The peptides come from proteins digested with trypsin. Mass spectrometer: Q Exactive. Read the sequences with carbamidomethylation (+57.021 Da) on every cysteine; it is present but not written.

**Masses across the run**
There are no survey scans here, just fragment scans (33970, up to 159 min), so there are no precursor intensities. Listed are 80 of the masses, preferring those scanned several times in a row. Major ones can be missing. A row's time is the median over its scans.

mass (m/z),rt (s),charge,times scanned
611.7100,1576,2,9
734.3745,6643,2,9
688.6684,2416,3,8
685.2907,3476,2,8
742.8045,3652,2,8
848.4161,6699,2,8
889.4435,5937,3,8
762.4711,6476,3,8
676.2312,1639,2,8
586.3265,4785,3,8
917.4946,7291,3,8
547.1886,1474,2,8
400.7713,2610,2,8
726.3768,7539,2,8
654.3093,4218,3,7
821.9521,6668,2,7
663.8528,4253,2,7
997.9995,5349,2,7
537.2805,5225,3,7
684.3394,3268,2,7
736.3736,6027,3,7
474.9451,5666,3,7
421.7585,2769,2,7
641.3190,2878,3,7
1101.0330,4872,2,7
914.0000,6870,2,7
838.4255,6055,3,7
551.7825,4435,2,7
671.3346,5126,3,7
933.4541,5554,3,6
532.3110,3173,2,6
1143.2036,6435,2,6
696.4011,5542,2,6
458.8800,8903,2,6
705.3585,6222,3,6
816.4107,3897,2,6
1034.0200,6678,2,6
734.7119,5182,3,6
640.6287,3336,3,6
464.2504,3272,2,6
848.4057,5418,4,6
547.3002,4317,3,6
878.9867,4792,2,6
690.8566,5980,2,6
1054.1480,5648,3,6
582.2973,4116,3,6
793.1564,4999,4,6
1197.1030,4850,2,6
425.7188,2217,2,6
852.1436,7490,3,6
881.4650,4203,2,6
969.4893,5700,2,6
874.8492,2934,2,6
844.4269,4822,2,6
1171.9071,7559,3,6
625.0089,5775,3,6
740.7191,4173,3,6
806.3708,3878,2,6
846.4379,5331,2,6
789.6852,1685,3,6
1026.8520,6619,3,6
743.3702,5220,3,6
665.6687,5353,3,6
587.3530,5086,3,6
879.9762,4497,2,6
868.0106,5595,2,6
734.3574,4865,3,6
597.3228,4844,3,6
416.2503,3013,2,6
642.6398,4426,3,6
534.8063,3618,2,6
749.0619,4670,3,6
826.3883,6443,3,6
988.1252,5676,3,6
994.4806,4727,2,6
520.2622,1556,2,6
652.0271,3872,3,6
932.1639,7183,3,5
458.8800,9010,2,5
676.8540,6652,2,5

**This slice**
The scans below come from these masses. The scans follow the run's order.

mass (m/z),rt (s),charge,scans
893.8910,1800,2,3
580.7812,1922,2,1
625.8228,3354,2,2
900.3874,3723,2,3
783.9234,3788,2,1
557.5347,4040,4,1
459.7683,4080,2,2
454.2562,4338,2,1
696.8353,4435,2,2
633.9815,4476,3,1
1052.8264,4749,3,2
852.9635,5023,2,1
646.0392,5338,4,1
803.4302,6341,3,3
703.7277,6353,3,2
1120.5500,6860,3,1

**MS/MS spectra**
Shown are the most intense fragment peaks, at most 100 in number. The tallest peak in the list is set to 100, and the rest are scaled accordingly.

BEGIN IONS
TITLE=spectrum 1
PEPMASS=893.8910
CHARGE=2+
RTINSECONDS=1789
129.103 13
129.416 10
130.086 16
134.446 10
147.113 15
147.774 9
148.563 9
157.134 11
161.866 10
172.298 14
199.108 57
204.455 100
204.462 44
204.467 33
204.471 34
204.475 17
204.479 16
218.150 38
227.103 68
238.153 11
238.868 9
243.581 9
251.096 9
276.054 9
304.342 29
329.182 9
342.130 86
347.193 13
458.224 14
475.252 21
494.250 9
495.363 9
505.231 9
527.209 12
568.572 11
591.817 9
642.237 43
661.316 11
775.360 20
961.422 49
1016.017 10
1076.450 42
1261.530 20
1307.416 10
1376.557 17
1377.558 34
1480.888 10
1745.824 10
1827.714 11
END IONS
Proposed peptide: LAPEDGQDGENADQEAK, very strong
Labelled peaks:
- y(1), 147.113
- y(2), 218.150
- y(3), 347.193
- y(4), 475.252
- y(6), 661.316
- y(7), 775.360
- y(9), 961.422
- y(10), 1076.450
- y(12), 1261.530
- y(13), 1376.557
- y(1)-H2O, 129.103
- y(1)-NH3, 130.086
- y(3)-H2O, 329.182
- y(4)-NH3, 458.224
- a(2), 157.134
- internal PED, 342.130
- internal PEDGQ, 527.209
- internal PEDGQD, 642.237

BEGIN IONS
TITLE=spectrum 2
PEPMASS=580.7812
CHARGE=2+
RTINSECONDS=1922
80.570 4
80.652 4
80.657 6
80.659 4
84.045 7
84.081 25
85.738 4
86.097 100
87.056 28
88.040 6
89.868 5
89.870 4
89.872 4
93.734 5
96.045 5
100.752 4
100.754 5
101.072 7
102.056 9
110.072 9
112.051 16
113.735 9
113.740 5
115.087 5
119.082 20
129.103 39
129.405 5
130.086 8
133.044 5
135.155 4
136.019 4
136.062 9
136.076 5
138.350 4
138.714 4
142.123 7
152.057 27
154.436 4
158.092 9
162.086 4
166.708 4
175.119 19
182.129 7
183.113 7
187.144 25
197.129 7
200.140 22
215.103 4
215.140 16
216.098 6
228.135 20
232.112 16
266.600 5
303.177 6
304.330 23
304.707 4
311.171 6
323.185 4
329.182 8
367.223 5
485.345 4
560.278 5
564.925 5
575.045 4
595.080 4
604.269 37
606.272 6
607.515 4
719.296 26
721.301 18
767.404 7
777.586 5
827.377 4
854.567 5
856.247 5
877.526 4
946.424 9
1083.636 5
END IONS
Proposed peptide: LTNLDGENER, moderate
Labelled peaks:
- y(1), 175.119
- y(5), 604.269
- y(6), 719.296
- y(8), 946.424
- b(2), 215.140
- b(3), 329.182
- y(1)-NH3, 158.092
- b(2)-H2O, 197.129
- b(3)-H2O, 311.171
- a(2), 187.144
- E-H2O immonium, 84.045
- L/I immonium, 86.097
- N immonium, 87.056
- D immonium, 88.040
- E immonium, 102.056

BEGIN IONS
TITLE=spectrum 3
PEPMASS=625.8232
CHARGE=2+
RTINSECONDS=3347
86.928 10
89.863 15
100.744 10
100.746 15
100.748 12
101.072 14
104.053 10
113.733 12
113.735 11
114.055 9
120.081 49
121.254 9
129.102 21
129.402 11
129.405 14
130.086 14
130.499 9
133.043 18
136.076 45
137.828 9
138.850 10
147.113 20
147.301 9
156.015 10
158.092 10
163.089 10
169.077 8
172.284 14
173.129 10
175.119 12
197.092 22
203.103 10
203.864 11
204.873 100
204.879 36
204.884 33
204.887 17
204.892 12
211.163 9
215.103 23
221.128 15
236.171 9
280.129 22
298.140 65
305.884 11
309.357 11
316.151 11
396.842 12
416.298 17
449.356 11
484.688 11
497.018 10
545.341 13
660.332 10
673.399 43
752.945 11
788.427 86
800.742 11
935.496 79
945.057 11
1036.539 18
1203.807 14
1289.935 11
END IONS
Proposed peptide: [Acetyl]-ATTFDQELRK, very strong
Labelled peaks:
- y(1), 147.113
- y(3), 416.298
- y(4), 545.341
- y(5), 673.399
- y(6), 788.427
- y(7), 935.496
- y(8), 1036.539
- b(1), 114.055
- b(2), 215.103
- b(3), 316.151
- y(1)-H2O, 129.102
- y(1)-NH3, 130.086
- b(2)-H2O, 197.092
- b(3)-H2O, 298.140
- Q immonium, 101.072
- F immonium, 120.081

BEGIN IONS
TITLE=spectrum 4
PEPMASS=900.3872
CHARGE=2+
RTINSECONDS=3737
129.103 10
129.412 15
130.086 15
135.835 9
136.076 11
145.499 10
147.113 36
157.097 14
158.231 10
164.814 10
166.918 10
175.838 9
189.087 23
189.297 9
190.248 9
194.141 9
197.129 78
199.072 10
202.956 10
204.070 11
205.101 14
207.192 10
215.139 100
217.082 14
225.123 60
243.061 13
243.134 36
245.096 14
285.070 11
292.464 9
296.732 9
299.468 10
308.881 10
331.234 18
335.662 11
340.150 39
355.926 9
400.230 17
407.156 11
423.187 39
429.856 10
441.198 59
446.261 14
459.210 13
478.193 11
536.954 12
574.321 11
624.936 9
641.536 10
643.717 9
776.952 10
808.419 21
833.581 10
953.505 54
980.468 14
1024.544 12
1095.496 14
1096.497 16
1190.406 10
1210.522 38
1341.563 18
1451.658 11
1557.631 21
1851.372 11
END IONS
Proposed peptide: ELDTMDDGDAYQDALK, very strong
Labelled peaks:
- y(1), 147.113
- y(3), 331.234
- y(4), 446.261
- y(5), 574.321
- y(7), 808.419
- y(9), 980.468
- y(10), 1095.496
- y(11), 1210.522
- y(12), 1341.563
- y(14), 1557.631
- b(2), 243.134
- b(4), 459.210
- y(1)-H2O, 129.103
- y(1)-NH3, 130.086
- b(2)-H2O, 225.123
- b(3)-H2O, 340.150
- b(4)-H2O, 441.198
- a(2), 215.139
- internal DT-CO, 189.087
- internal DT-H2O, 199.072
- internal DT, 217.082
- internal YQD, 407.156
- internal DAYQ, 478.193
- Y immonium, 136.076
- y(10) M+1, 1096.497

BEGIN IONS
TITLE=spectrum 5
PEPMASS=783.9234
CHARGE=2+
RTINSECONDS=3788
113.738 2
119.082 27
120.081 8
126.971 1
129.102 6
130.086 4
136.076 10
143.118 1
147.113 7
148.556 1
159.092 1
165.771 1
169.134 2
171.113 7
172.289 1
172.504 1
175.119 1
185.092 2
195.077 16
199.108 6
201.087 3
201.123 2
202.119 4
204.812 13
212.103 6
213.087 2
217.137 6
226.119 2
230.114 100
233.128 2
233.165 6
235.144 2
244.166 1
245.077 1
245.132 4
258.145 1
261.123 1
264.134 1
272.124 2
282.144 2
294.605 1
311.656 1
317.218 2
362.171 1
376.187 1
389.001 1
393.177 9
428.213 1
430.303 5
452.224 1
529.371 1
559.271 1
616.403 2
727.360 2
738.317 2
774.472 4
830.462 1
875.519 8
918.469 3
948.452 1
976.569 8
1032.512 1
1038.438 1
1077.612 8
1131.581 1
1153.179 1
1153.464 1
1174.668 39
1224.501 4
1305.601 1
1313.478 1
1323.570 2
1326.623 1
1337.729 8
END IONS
Proposed peptide: TQYPTTTGTSVLGLK, very strong
Labelled peaks:
- y(1), 147.113
- y(3), 317.218
- y(4), 430.303
- y(5), 529.371
- y(6), 616.403
- y(8), 774.472
- y(9), 875.519
- y(10), 976.569
- y(11), 1077.612
- y(12), 1174.668
- y(13), 1337.729
- b(2), 230.114
- b(3), 393.177
- y(1)-H2O, 129.102
- y(1)-NH3, 130.086
- b(2)-H2O, 212.103
- b(2)-NH3, 213.087
- a(2), 202.119
- internal LG-CO, 143.118
- internal LG, 171.113
- internal PT, 199.108
- internal YP-CO, 233.128
- internal YP, 261.123
- internal YPT, 362.171
- internal PTTTGT, 559.271
- Y immonium, 136.076

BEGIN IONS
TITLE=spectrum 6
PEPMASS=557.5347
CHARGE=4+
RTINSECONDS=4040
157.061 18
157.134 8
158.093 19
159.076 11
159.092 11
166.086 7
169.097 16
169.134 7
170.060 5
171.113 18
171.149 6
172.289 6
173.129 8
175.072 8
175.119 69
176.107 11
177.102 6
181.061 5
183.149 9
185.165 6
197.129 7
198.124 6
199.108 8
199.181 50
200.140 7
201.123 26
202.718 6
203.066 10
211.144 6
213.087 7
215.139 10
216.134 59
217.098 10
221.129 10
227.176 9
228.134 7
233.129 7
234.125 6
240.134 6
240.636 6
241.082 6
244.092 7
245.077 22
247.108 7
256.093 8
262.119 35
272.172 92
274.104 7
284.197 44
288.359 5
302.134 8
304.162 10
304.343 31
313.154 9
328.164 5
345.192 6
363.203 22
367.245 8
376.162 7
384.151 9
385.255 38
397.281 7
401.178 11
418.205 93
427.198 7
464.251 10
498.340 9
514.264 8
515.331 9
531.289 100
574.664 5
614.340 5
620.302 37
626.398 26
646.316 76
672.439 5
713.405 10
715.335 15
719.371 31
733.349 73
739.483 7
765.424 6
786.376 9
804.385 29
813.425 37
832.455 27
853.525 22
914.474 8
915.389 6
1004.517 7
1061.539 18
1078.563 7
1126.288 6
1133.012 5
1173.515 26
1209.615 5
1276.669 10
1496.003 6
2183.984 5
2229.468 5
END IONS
Proposed peptide: SKFTPLRPYEGFASDLNER, very strong
Labelled peaks:
- y(1), 175.119
- y(2), 304.162
- y(3), 418.205
- y(4), 531.289
- y(5), 646.316
- y(6), 733.349
- y(7), 804.385
- b(2), 216.134
- b(3), 363.203
- b(4), 464.251
- b(11), 1276.669
- y(1)-NH3, 158.093
- y(3)-NH3, 401.178
- y(4)-NH3, 514.264
- y(6)-H2O, 715.335
- y(7)-H2O, 786.376
- y(18)-H2O(2+), 1061.539
- b(2)-H2O, 198.124
- b(2)-NH3, 199.108
- b(3)-H2O, 345.192
- internal ASD-H2O, 256.093
- internal ASD, 274.104
- internal PLR, 367.245

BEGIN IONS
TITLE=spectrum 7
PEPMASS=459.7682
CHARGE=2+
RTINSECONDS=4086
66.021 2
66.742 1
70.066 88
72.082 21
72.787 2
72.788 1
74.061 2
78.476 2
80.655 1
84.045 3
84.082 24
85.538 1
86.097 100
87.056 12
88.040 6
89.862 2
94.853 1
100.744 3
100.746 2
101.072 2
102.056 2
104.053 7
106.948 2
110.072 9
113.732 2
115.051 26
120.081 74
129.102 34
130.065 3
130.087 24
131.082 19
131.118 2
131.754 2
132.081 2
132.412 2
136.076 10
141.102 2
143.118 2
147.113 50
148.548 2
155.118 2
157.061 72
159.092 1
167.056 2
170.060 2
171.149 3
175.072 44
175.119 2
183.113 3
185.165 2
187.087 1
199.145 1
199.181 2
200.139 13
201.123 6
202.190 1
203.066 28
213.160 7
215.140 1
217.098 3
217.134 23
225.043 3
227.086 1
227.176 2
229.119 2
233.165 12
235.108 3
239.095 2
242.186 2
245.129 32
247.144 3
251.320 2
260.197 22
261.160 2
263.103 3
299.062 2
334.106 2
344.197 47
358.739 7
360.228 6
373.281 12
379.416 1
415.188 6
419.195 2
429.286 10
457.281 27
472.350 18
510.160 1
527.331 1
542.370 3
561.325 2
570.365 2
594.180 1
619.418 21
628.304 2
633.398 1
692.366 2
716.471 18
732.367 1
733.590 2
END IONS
Proposed peptide: SDPFVIIK, very strong
Labelled peaks:
- y(1), 147.113
- y(2), 260.197
- y(3), 373.281
- y(4), 472.350
- y(5), 619.418
- y(6), 716.471
- y(6)(2+), 358.739
- b(2), 203.066
- y(1)-H2O, 129.102
- y(1)-NH3, 130.087
- y(2)-H2O, 242.186
- a(2), 175.072
- internal VI-CO, 185.165
- internal II-CO, 199.181
- internal VI, 213.160
- internal PF-CO, 217.134
- internal II, 227.176
- internal PF, 245.129
- internal FV, 247.144
- internal PFV, 344.197
- internal FVI, 360.228
- internal PFVI, 457.281
- internal PFVII, 570.365
- P immonium, 70.066
- V immonium, 72.082
- K-NH3 immonium, 84.082
- L/I immonium, 86.097
- D immonium, 88.040
- F immonium, 120.081

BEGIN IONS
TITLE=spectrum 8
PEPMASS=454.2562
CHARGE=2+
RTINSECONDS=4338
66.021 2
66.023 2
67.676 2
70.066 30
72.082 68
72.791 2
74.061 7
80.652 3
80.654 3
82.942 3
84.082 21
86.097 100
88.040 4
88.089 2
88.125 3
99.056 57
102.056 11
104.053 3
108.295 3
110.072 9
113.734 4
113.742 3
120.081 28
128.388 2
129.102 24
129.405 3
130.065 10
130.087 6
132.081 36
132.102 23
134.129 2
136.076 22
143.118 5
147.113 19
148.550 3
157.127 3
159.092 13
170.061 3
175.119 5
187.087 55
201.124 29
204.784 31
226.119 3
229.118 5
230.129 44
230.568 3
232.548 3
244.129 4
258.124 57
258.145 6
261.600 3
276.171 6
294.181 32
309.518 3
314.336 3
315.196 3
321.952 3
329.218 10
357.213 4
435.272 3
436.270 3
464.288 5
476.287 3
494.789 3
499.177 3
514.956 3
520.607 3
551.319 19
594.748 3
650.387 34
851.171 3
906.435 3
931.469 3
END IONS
Proposed peptide: unassigned

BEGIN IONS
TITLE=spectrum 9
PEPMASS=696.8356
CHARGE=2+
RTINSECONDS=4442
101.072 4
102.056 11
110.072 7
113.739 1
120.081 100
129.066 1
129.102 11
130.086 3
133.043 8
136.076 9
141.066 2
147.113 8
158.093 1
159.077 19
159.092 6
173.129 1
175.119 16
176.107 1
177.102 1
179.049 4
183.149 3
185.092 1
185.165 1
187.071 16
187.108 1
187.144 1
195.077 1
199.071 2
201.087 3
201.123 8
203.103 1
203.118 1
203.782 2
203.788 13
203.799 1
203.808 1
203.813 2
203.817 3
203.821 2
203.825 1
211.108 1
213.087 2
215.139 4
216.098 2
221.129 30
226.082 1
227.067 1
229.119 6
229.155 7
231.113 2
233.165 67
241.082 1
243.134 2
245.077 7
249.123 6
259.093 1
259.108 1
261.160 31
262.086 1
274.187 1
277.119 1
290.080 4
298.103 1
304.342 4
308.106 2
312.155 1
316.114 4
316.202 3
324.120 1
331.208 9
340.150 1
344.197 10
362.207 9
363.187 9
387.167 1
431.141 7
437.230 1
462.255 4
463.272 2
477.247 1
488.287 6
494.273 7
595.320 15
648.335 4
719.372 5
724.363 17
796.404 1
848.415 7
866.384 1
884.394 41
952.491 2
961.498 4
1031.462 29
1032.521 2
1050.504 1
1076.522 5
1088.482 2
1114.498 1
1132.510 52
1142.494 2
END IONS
Proposed peptide: FLTFCETYGVR, very strong
Labelled peaks:
- y(1), 175.119
- y(2), 274.187
- y(3), 331.208
- y(4), 494.273
- y(5), 595.320
- y(6), 724.363
- y(7), 884.394
- y(8), 1031.462
- y(9), 1132.510
- b(2), 261.160
- b(3), 362.207
- y(1)-NH3, 158.093
- y(4)-NH3, 477.247
- y(7)-H2O, 866.384
- y(9)-H2O, 1114.498
- b(3)-H2O, 344.197
- a(2), 233.165
- internal LT-CO, 187.144
- internal LT, 215.139
- internal TF-CO, 221.129
- internal TF-H2O, 231.113
- internal TF, 249.123
- internal CE-CO, 262.086
- internal CE, 290.080
- internal FC, 308.106
- E immonium, 102.056
- F immonium, 120.081
- C(cam) immonium, 133.043
- Y immonium, 136.076
Likely interfering peptide: DAEDIEAWVSEK (2+), giving y(1) 147.113, b(2) 187.071, b(3) 316.114, y(3) 363.187, b(4) 431.141, y(4) 462.255, y(5) 648.335, y(6) 719.372, y(7) 848.415, y(8) 961.498, y(9) 1076.522

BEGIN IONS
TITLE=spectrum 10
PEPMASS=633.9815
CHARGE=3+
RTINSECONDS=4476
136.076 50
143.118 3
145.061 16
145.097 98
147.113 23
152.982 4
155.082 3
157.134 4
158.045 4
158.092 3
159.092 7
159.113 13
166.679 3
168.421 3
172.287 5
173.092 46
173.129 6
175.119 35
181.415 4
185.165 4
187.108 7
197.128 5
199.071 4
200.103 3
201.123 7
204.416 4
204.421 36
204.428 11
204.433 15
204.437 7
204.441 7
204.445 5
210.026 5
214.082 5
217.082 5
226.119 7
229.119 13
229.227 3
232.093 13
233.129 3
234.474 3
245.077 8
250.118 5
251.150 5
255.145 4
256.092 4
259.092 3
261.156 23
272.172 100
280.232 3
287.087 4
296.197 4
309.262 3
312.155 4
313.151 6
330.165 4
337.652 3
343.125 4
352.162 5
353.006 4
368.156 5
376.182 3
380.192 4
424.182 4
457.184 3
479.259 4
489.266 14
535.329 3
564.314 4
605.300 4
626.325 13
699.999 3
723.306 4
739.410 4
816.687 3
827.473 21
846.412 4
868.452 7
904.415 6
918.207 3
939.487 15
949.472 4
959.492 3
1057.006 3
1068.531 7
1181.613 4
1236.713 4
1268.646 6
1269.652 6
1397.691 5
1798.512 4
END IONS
Proposed peptide: not identified

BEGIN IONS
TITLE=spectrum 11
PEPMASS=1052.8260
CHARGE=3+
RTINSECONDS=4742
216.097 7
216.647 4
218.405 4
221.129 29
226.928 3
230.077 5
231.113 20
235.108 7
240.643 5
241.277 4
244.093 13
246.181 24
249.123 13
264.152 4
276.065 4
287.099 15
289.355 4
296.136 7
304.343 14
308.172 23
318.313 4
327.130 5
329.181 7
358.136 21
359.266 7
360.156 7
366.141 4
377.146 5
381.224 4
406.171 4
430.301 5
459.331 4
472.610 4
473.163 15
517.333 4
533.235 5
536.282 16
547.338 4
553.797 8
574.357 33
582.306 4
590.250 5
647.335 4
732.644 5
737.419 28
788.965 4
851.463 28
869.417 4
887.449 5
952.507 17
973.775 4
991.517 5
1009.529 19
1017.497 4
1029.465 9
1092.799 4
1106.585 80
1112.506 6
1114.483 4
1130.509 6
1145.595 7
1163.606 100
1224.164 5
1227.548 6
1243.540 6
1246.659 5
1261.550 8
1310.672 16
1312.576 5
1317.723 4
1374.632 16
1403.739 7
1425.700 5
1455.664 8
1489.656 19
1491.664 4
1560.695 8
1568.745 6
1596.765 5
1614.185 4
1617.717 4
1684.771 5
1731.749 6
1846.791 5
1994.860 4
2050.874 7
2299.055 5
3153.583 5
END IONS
Proposed peptide: FTENETLGHTMIDAGNDFGPGTNYGSALVK, very strong
Labelled peaks:
- y(2), 246.181
- y(3), 359.266
- y(4), 430.301
- y(5), 517.333
- y(6), 574.357
- y(7), 737.419
- y(8), 851.463
- y(9), 952.507
- y(10), 1009.529
- y(11), 1106.585
- y(11)(2+), 553.797
- y(12), 1163.606
- y(12)(2+), 582.306
- y(13), 1310.672
- y(14), 1425.700
- y(16), 1596.765
- b(2), 249.123
- b(9), 1029.465
- b(10), 1130.509
- b(11), 1261.550
- b(12), 1374.632
- b(13), 1489.656
- b(14), 1560.695
- b(15), 1617.717
- b(16), 1731.749
- b(17), 1846.791
- b(19), 2050.874
- y(10)-H2O, 991.517
- y(12)-H2O, 1145.595
- b(2)-H2O, 231.113
- b(3)-H2O, 360.156
- b(10)-H2O, 1112.506
- b(11)-H2O, 1243.540
- a(2), 221.129
- internal TN, 216.097
- internal ND, 230.077
- internal EN, 244.093
- internal GND, 287.099
- internal GHT, 296.136
- internal LGH, 308.172
- internal GSAL, 329.181
- internal DAGN, 358.136
- internal NDF, 377.146
- internal PGTNY, 533.235

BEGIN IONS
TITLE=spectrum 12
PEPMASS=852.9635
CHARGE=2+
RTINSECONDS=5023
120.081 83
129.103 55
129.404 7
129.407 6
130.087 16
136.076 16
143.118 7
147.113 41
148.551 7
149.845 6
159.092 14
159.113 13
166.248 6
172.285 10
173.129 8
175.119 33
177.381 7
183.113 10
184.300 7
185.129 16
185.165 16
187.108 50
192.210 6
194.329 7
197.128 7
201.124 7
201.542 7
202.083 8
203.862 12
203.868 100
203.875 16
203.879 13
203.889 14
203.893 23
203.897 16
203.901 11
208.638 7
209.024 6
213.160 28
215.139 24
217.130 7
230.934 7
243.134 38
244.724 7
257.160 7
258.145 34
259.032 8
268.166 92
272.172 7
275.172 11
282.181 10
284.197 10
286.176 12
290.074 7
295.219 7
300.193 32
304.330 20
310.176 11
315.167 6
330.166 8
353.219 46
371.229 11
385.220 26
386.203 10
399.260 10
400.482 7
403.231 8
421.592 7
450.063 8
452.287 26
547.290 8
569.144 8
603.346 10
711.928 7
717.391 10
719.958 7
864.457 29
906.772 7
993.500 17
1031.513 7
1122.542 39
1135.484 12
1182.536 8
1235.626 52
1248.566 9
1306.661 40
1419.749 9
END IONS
Proposed peptide: VSVLALEEFNSLQQK, very strong
Labelled peaks:
- y(1), 147.113
- y(2), 275.172
- y(3), 403.231
- y(5), 603.346
- y(6), 717.391
- y(7), 864.457
- y(8), 993.500
- y(9), 1122.542
- y(10), 1235.626
- y(11), 1306.661
- y(12), 1419.749
- b(2), 187.108
- b(3), 286.176
- b(4), 399.260
- y(1)-H2O, 129.103
- y(1)-NH3, 130.087
- y(2)-H2O, 257.160
- y(2)-NH3, 258.145
- y(3)-H2O, 385.220
- y(3)-NH3, 386.203
- b(3)-H2O, 268.166
- b(5)-H2O, 452.287
- a(2), 159.113
- internal SL-CO, 173.129
- internal SL-H2O, 183.113
- internal LA, 185.129
- internal VL-CO, 185.165
- internal SL, 201.124
- internal NS, 202.083
- internal VL, 213.160
- internal LE-CO, 215.139
- internal LE, 243.134
- internal SVL-H2O, 282.181
- internal VLA, 284.197
- internal SVL, 300.193
- internal NSL, 315.167
- internal SVLA, 371.229
- F immonium, 120.081

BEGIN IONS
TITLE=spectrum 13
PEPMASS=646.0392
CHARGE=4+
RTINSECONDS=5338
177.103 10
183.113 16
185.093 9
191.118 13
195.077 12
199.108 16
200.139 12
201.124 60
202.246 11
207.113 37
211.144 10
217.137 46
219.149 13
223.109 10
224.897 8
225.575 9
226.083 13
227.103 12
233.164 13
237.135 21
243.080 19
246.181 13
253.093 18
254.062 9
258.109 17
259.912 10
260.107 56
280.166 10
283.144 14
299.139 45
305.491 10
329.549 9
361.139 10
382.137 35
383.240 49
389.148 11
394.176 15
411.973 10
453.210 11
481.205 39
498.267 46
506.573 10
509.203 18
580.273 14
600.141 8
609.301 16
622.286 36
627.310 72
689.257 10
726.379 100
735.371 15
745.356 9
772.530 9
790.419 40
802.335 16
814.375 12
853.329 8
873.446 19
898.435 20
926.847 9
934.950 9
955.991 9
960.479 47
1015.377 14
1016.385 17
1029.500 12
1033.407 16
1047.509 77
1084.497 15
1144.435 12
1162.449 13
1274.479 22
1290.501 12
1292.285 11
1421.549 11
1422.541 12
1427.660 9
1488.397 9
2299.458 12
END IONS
Proposed peptide: MQEGYDHSYYFISSFVEDHVK, very strong
Labelled peaks:
- y(2), 246.181
- y(3), 383.240
- y(4), 498.267
- y(5), 627.310
- y(6), 726.379
- y(7), 873.446
- y(8), 960.479
- y(9), 1047.509
- b(2), 260.107
- b(3), 389.148
- b(10), 1274.479
- b(11), 1421.549
- y(5)-H2O, 609.301
- y(9)-H2O, 1029.500
- b(2)-NH3, 243.080
- b(13)-H2O(2+), 802.335
- internal EDH, 382.137
- internal VEDH, 481.205
- b(11) M+1, 1422.541

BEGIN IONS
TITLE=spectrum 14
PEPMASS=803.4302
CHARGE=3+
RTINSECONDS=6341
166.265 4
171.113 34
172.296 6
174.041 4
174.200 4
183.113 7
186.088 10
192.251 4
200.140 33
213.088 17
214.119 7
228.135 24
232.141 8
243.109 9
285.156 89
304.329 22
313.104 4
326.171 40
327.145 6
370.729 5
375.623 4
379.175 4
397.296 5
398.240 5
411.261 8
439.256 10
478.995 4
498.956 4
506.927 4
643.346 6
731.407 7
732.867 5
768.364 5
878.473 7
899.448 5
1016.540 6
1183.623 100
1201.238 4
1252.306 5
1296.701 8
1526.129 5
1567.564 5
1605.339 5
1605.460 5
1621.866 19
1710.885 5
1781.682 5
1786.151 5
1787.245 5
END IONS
Proposed peptide: AVNLGQGFPDLLPAHFVSEALGR, strong
Labelled peaks:
- y(2), 232.141
- y(7), 731.407
- y(8), 878.473
- y(11), 1183.623
- y(12), 1296.701
- y(15), 1621.866
- b(2), 171.113
- b(3), 285.156
- b(4), 398.240
- internal GQ, 186.088
- internal NL-CO, 200.140
- internal PD, 213.088
- internal VN, 214.119
- internal NL, 228.135
- internal GQG, 243.109
- internal PDL, 326.171
- internal PDLL, 439.256

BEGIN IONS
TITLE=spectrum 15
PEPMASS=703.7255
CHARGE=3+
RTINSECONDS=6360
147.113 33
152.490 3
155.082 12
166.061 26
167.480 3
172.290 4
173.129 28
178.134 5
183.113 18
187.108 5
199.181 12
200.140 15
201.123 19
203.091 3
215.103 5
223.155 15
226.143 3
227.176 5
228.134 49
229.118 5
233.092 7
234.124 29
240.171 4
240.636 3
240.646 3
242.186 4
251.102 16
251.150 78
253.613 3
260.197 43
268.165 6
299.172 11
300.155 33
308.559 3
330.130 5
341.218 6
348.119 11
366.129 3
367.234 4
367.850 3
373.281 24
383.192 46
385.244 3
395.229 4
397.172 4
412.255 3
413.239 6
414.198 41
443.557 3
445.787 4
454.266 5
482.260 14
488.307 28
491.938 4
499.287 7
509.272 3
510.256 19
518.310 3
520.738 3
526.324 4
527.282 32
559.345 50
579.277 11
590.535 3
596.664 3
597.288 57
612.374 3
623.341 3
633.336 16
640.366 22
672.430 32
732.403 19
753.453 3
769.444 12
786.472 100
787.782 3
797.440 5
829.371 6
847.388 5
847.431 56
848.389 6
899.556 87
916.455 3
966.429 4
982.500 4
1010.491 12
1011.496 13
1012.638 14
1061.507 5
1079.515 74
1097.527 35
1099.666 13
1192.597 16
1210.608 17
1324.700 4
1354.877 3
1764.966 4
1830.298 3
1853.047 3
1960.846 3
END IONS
Proposed peptide: LHPGLDVDYSILNLADIIK, very strong
Labelled peaks:
- y(1), 147.113
- y(2), 260.197
- y(3), 373.281
- y(4), 488.307
- y(5), 559.345
- y(6), 672.430
- y(7), 786.472
- y(8), 899.556
- y(9), 1012.638
- y(10), 1099.666
- b(2), 251.150
- b(5), 518.310
- b(6), 633.336
- b(7), 732.403
- b(8), 847.431
- b(9), 1010.491
- b(10), 1097.527
- b(11), 1210.608
- y(2)-H2O, 242.186
- y(7)-NH3, 769.444
- b(10)-H2O, 1079.515
- b(11)-H2O, 1192.597
- a(2), 223.155
- a(9), 982.500
- internal PG, 155.082
- internal SI-CO, 173.129
- internal SI-H2O, 183.113
- internal DV-CO, 187.108
- internal IL-CO, 199.181
- internal LN-CO, 200.140
- internal SI, 201.123
- internal DV, 215.103
- internal IL, 227.176
- internal LN, 228.134
- internal LD, 229.118
- internal YS-H2O, 233.092
- internal YS, 251.102
- internal PGL, 268.165
- internal NLA, 299.172
- internal LAD, 300.155
- internal DVD, 330.130
- internal ILN, 341.218
- internal DYS-H2O, 348.119
- internal DYS, 366.129
- internal PGLD, 383.192
- internal LNLA, 412.255
- internal LADI, 413.239
- internal NLAD, 414.198
- internal PGLDV, 482.260
- internal PGLDVD, 597.288
- b(9) M+1, 1011.496

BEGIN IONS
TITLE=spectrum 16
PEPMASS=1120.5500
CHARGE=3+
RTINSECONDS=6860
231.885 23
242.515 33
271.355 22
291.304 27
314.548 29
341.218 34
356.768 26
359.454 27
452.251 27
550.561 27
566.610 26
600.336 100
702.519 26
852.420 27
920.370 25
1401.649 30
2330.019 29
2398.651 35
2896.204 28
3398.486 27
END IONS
Proposed peptide: LLNLGAYQSWLQDN[Deamidated]LVQAEYWHDPLNEK at M+1, very weak or LLNLGAYQSWLQ[Deamidated]DNLVQAEYWHDPLNEK at M+1, very weak or LLNLGAYQ[Deamidated]SWLQDNLVQAEYWHDPLNEK at M+1, very weak or LLNLGAYQSWLQDNLVQ[Deamidated]AEYWHDPLNEK at M+1, very weak
Labelled peaks (best match):
- y(5), 600.336
- y(7), 852.420
- y(11), 1401.649
- b(3), 341.218

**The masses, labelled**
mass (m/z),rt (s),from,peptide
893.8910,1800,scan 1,LAPEDGQDGENADQEAK
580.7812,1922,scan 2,LTNLDGENER (uncertain)
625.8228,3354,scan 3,[Acetyl]-ATTFDQELRK
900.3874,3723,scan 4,ELDTMDDGDAYQDALK
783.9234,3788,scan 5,TQYPTTTGTSVLGLK
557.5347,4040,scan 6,SKFTPLRPYEGFASDLNER
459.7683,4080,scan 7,SDPFVIIK
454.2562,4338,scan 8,unknown
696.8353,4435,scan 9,FLTFCETYGVR
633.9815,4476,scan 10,unknown
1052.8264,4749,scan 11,FTENETLGHTMIDAGNDFGPGTNYGSALVK
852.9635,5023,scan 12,VSVLALEEFNSLQQK
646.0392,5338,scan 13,MQEGYDHSYYFISSFVEDHVK
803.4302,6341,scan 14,AVNLGQGFPDLLPAHFVSEALGR
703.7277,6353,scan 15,LHPGLDVDYSILNLADIIK
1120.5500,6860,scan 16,LLNLGAYQSWLQDN[Deamidated]LVQAEYWHDPLNEK at M+1 (only a guess)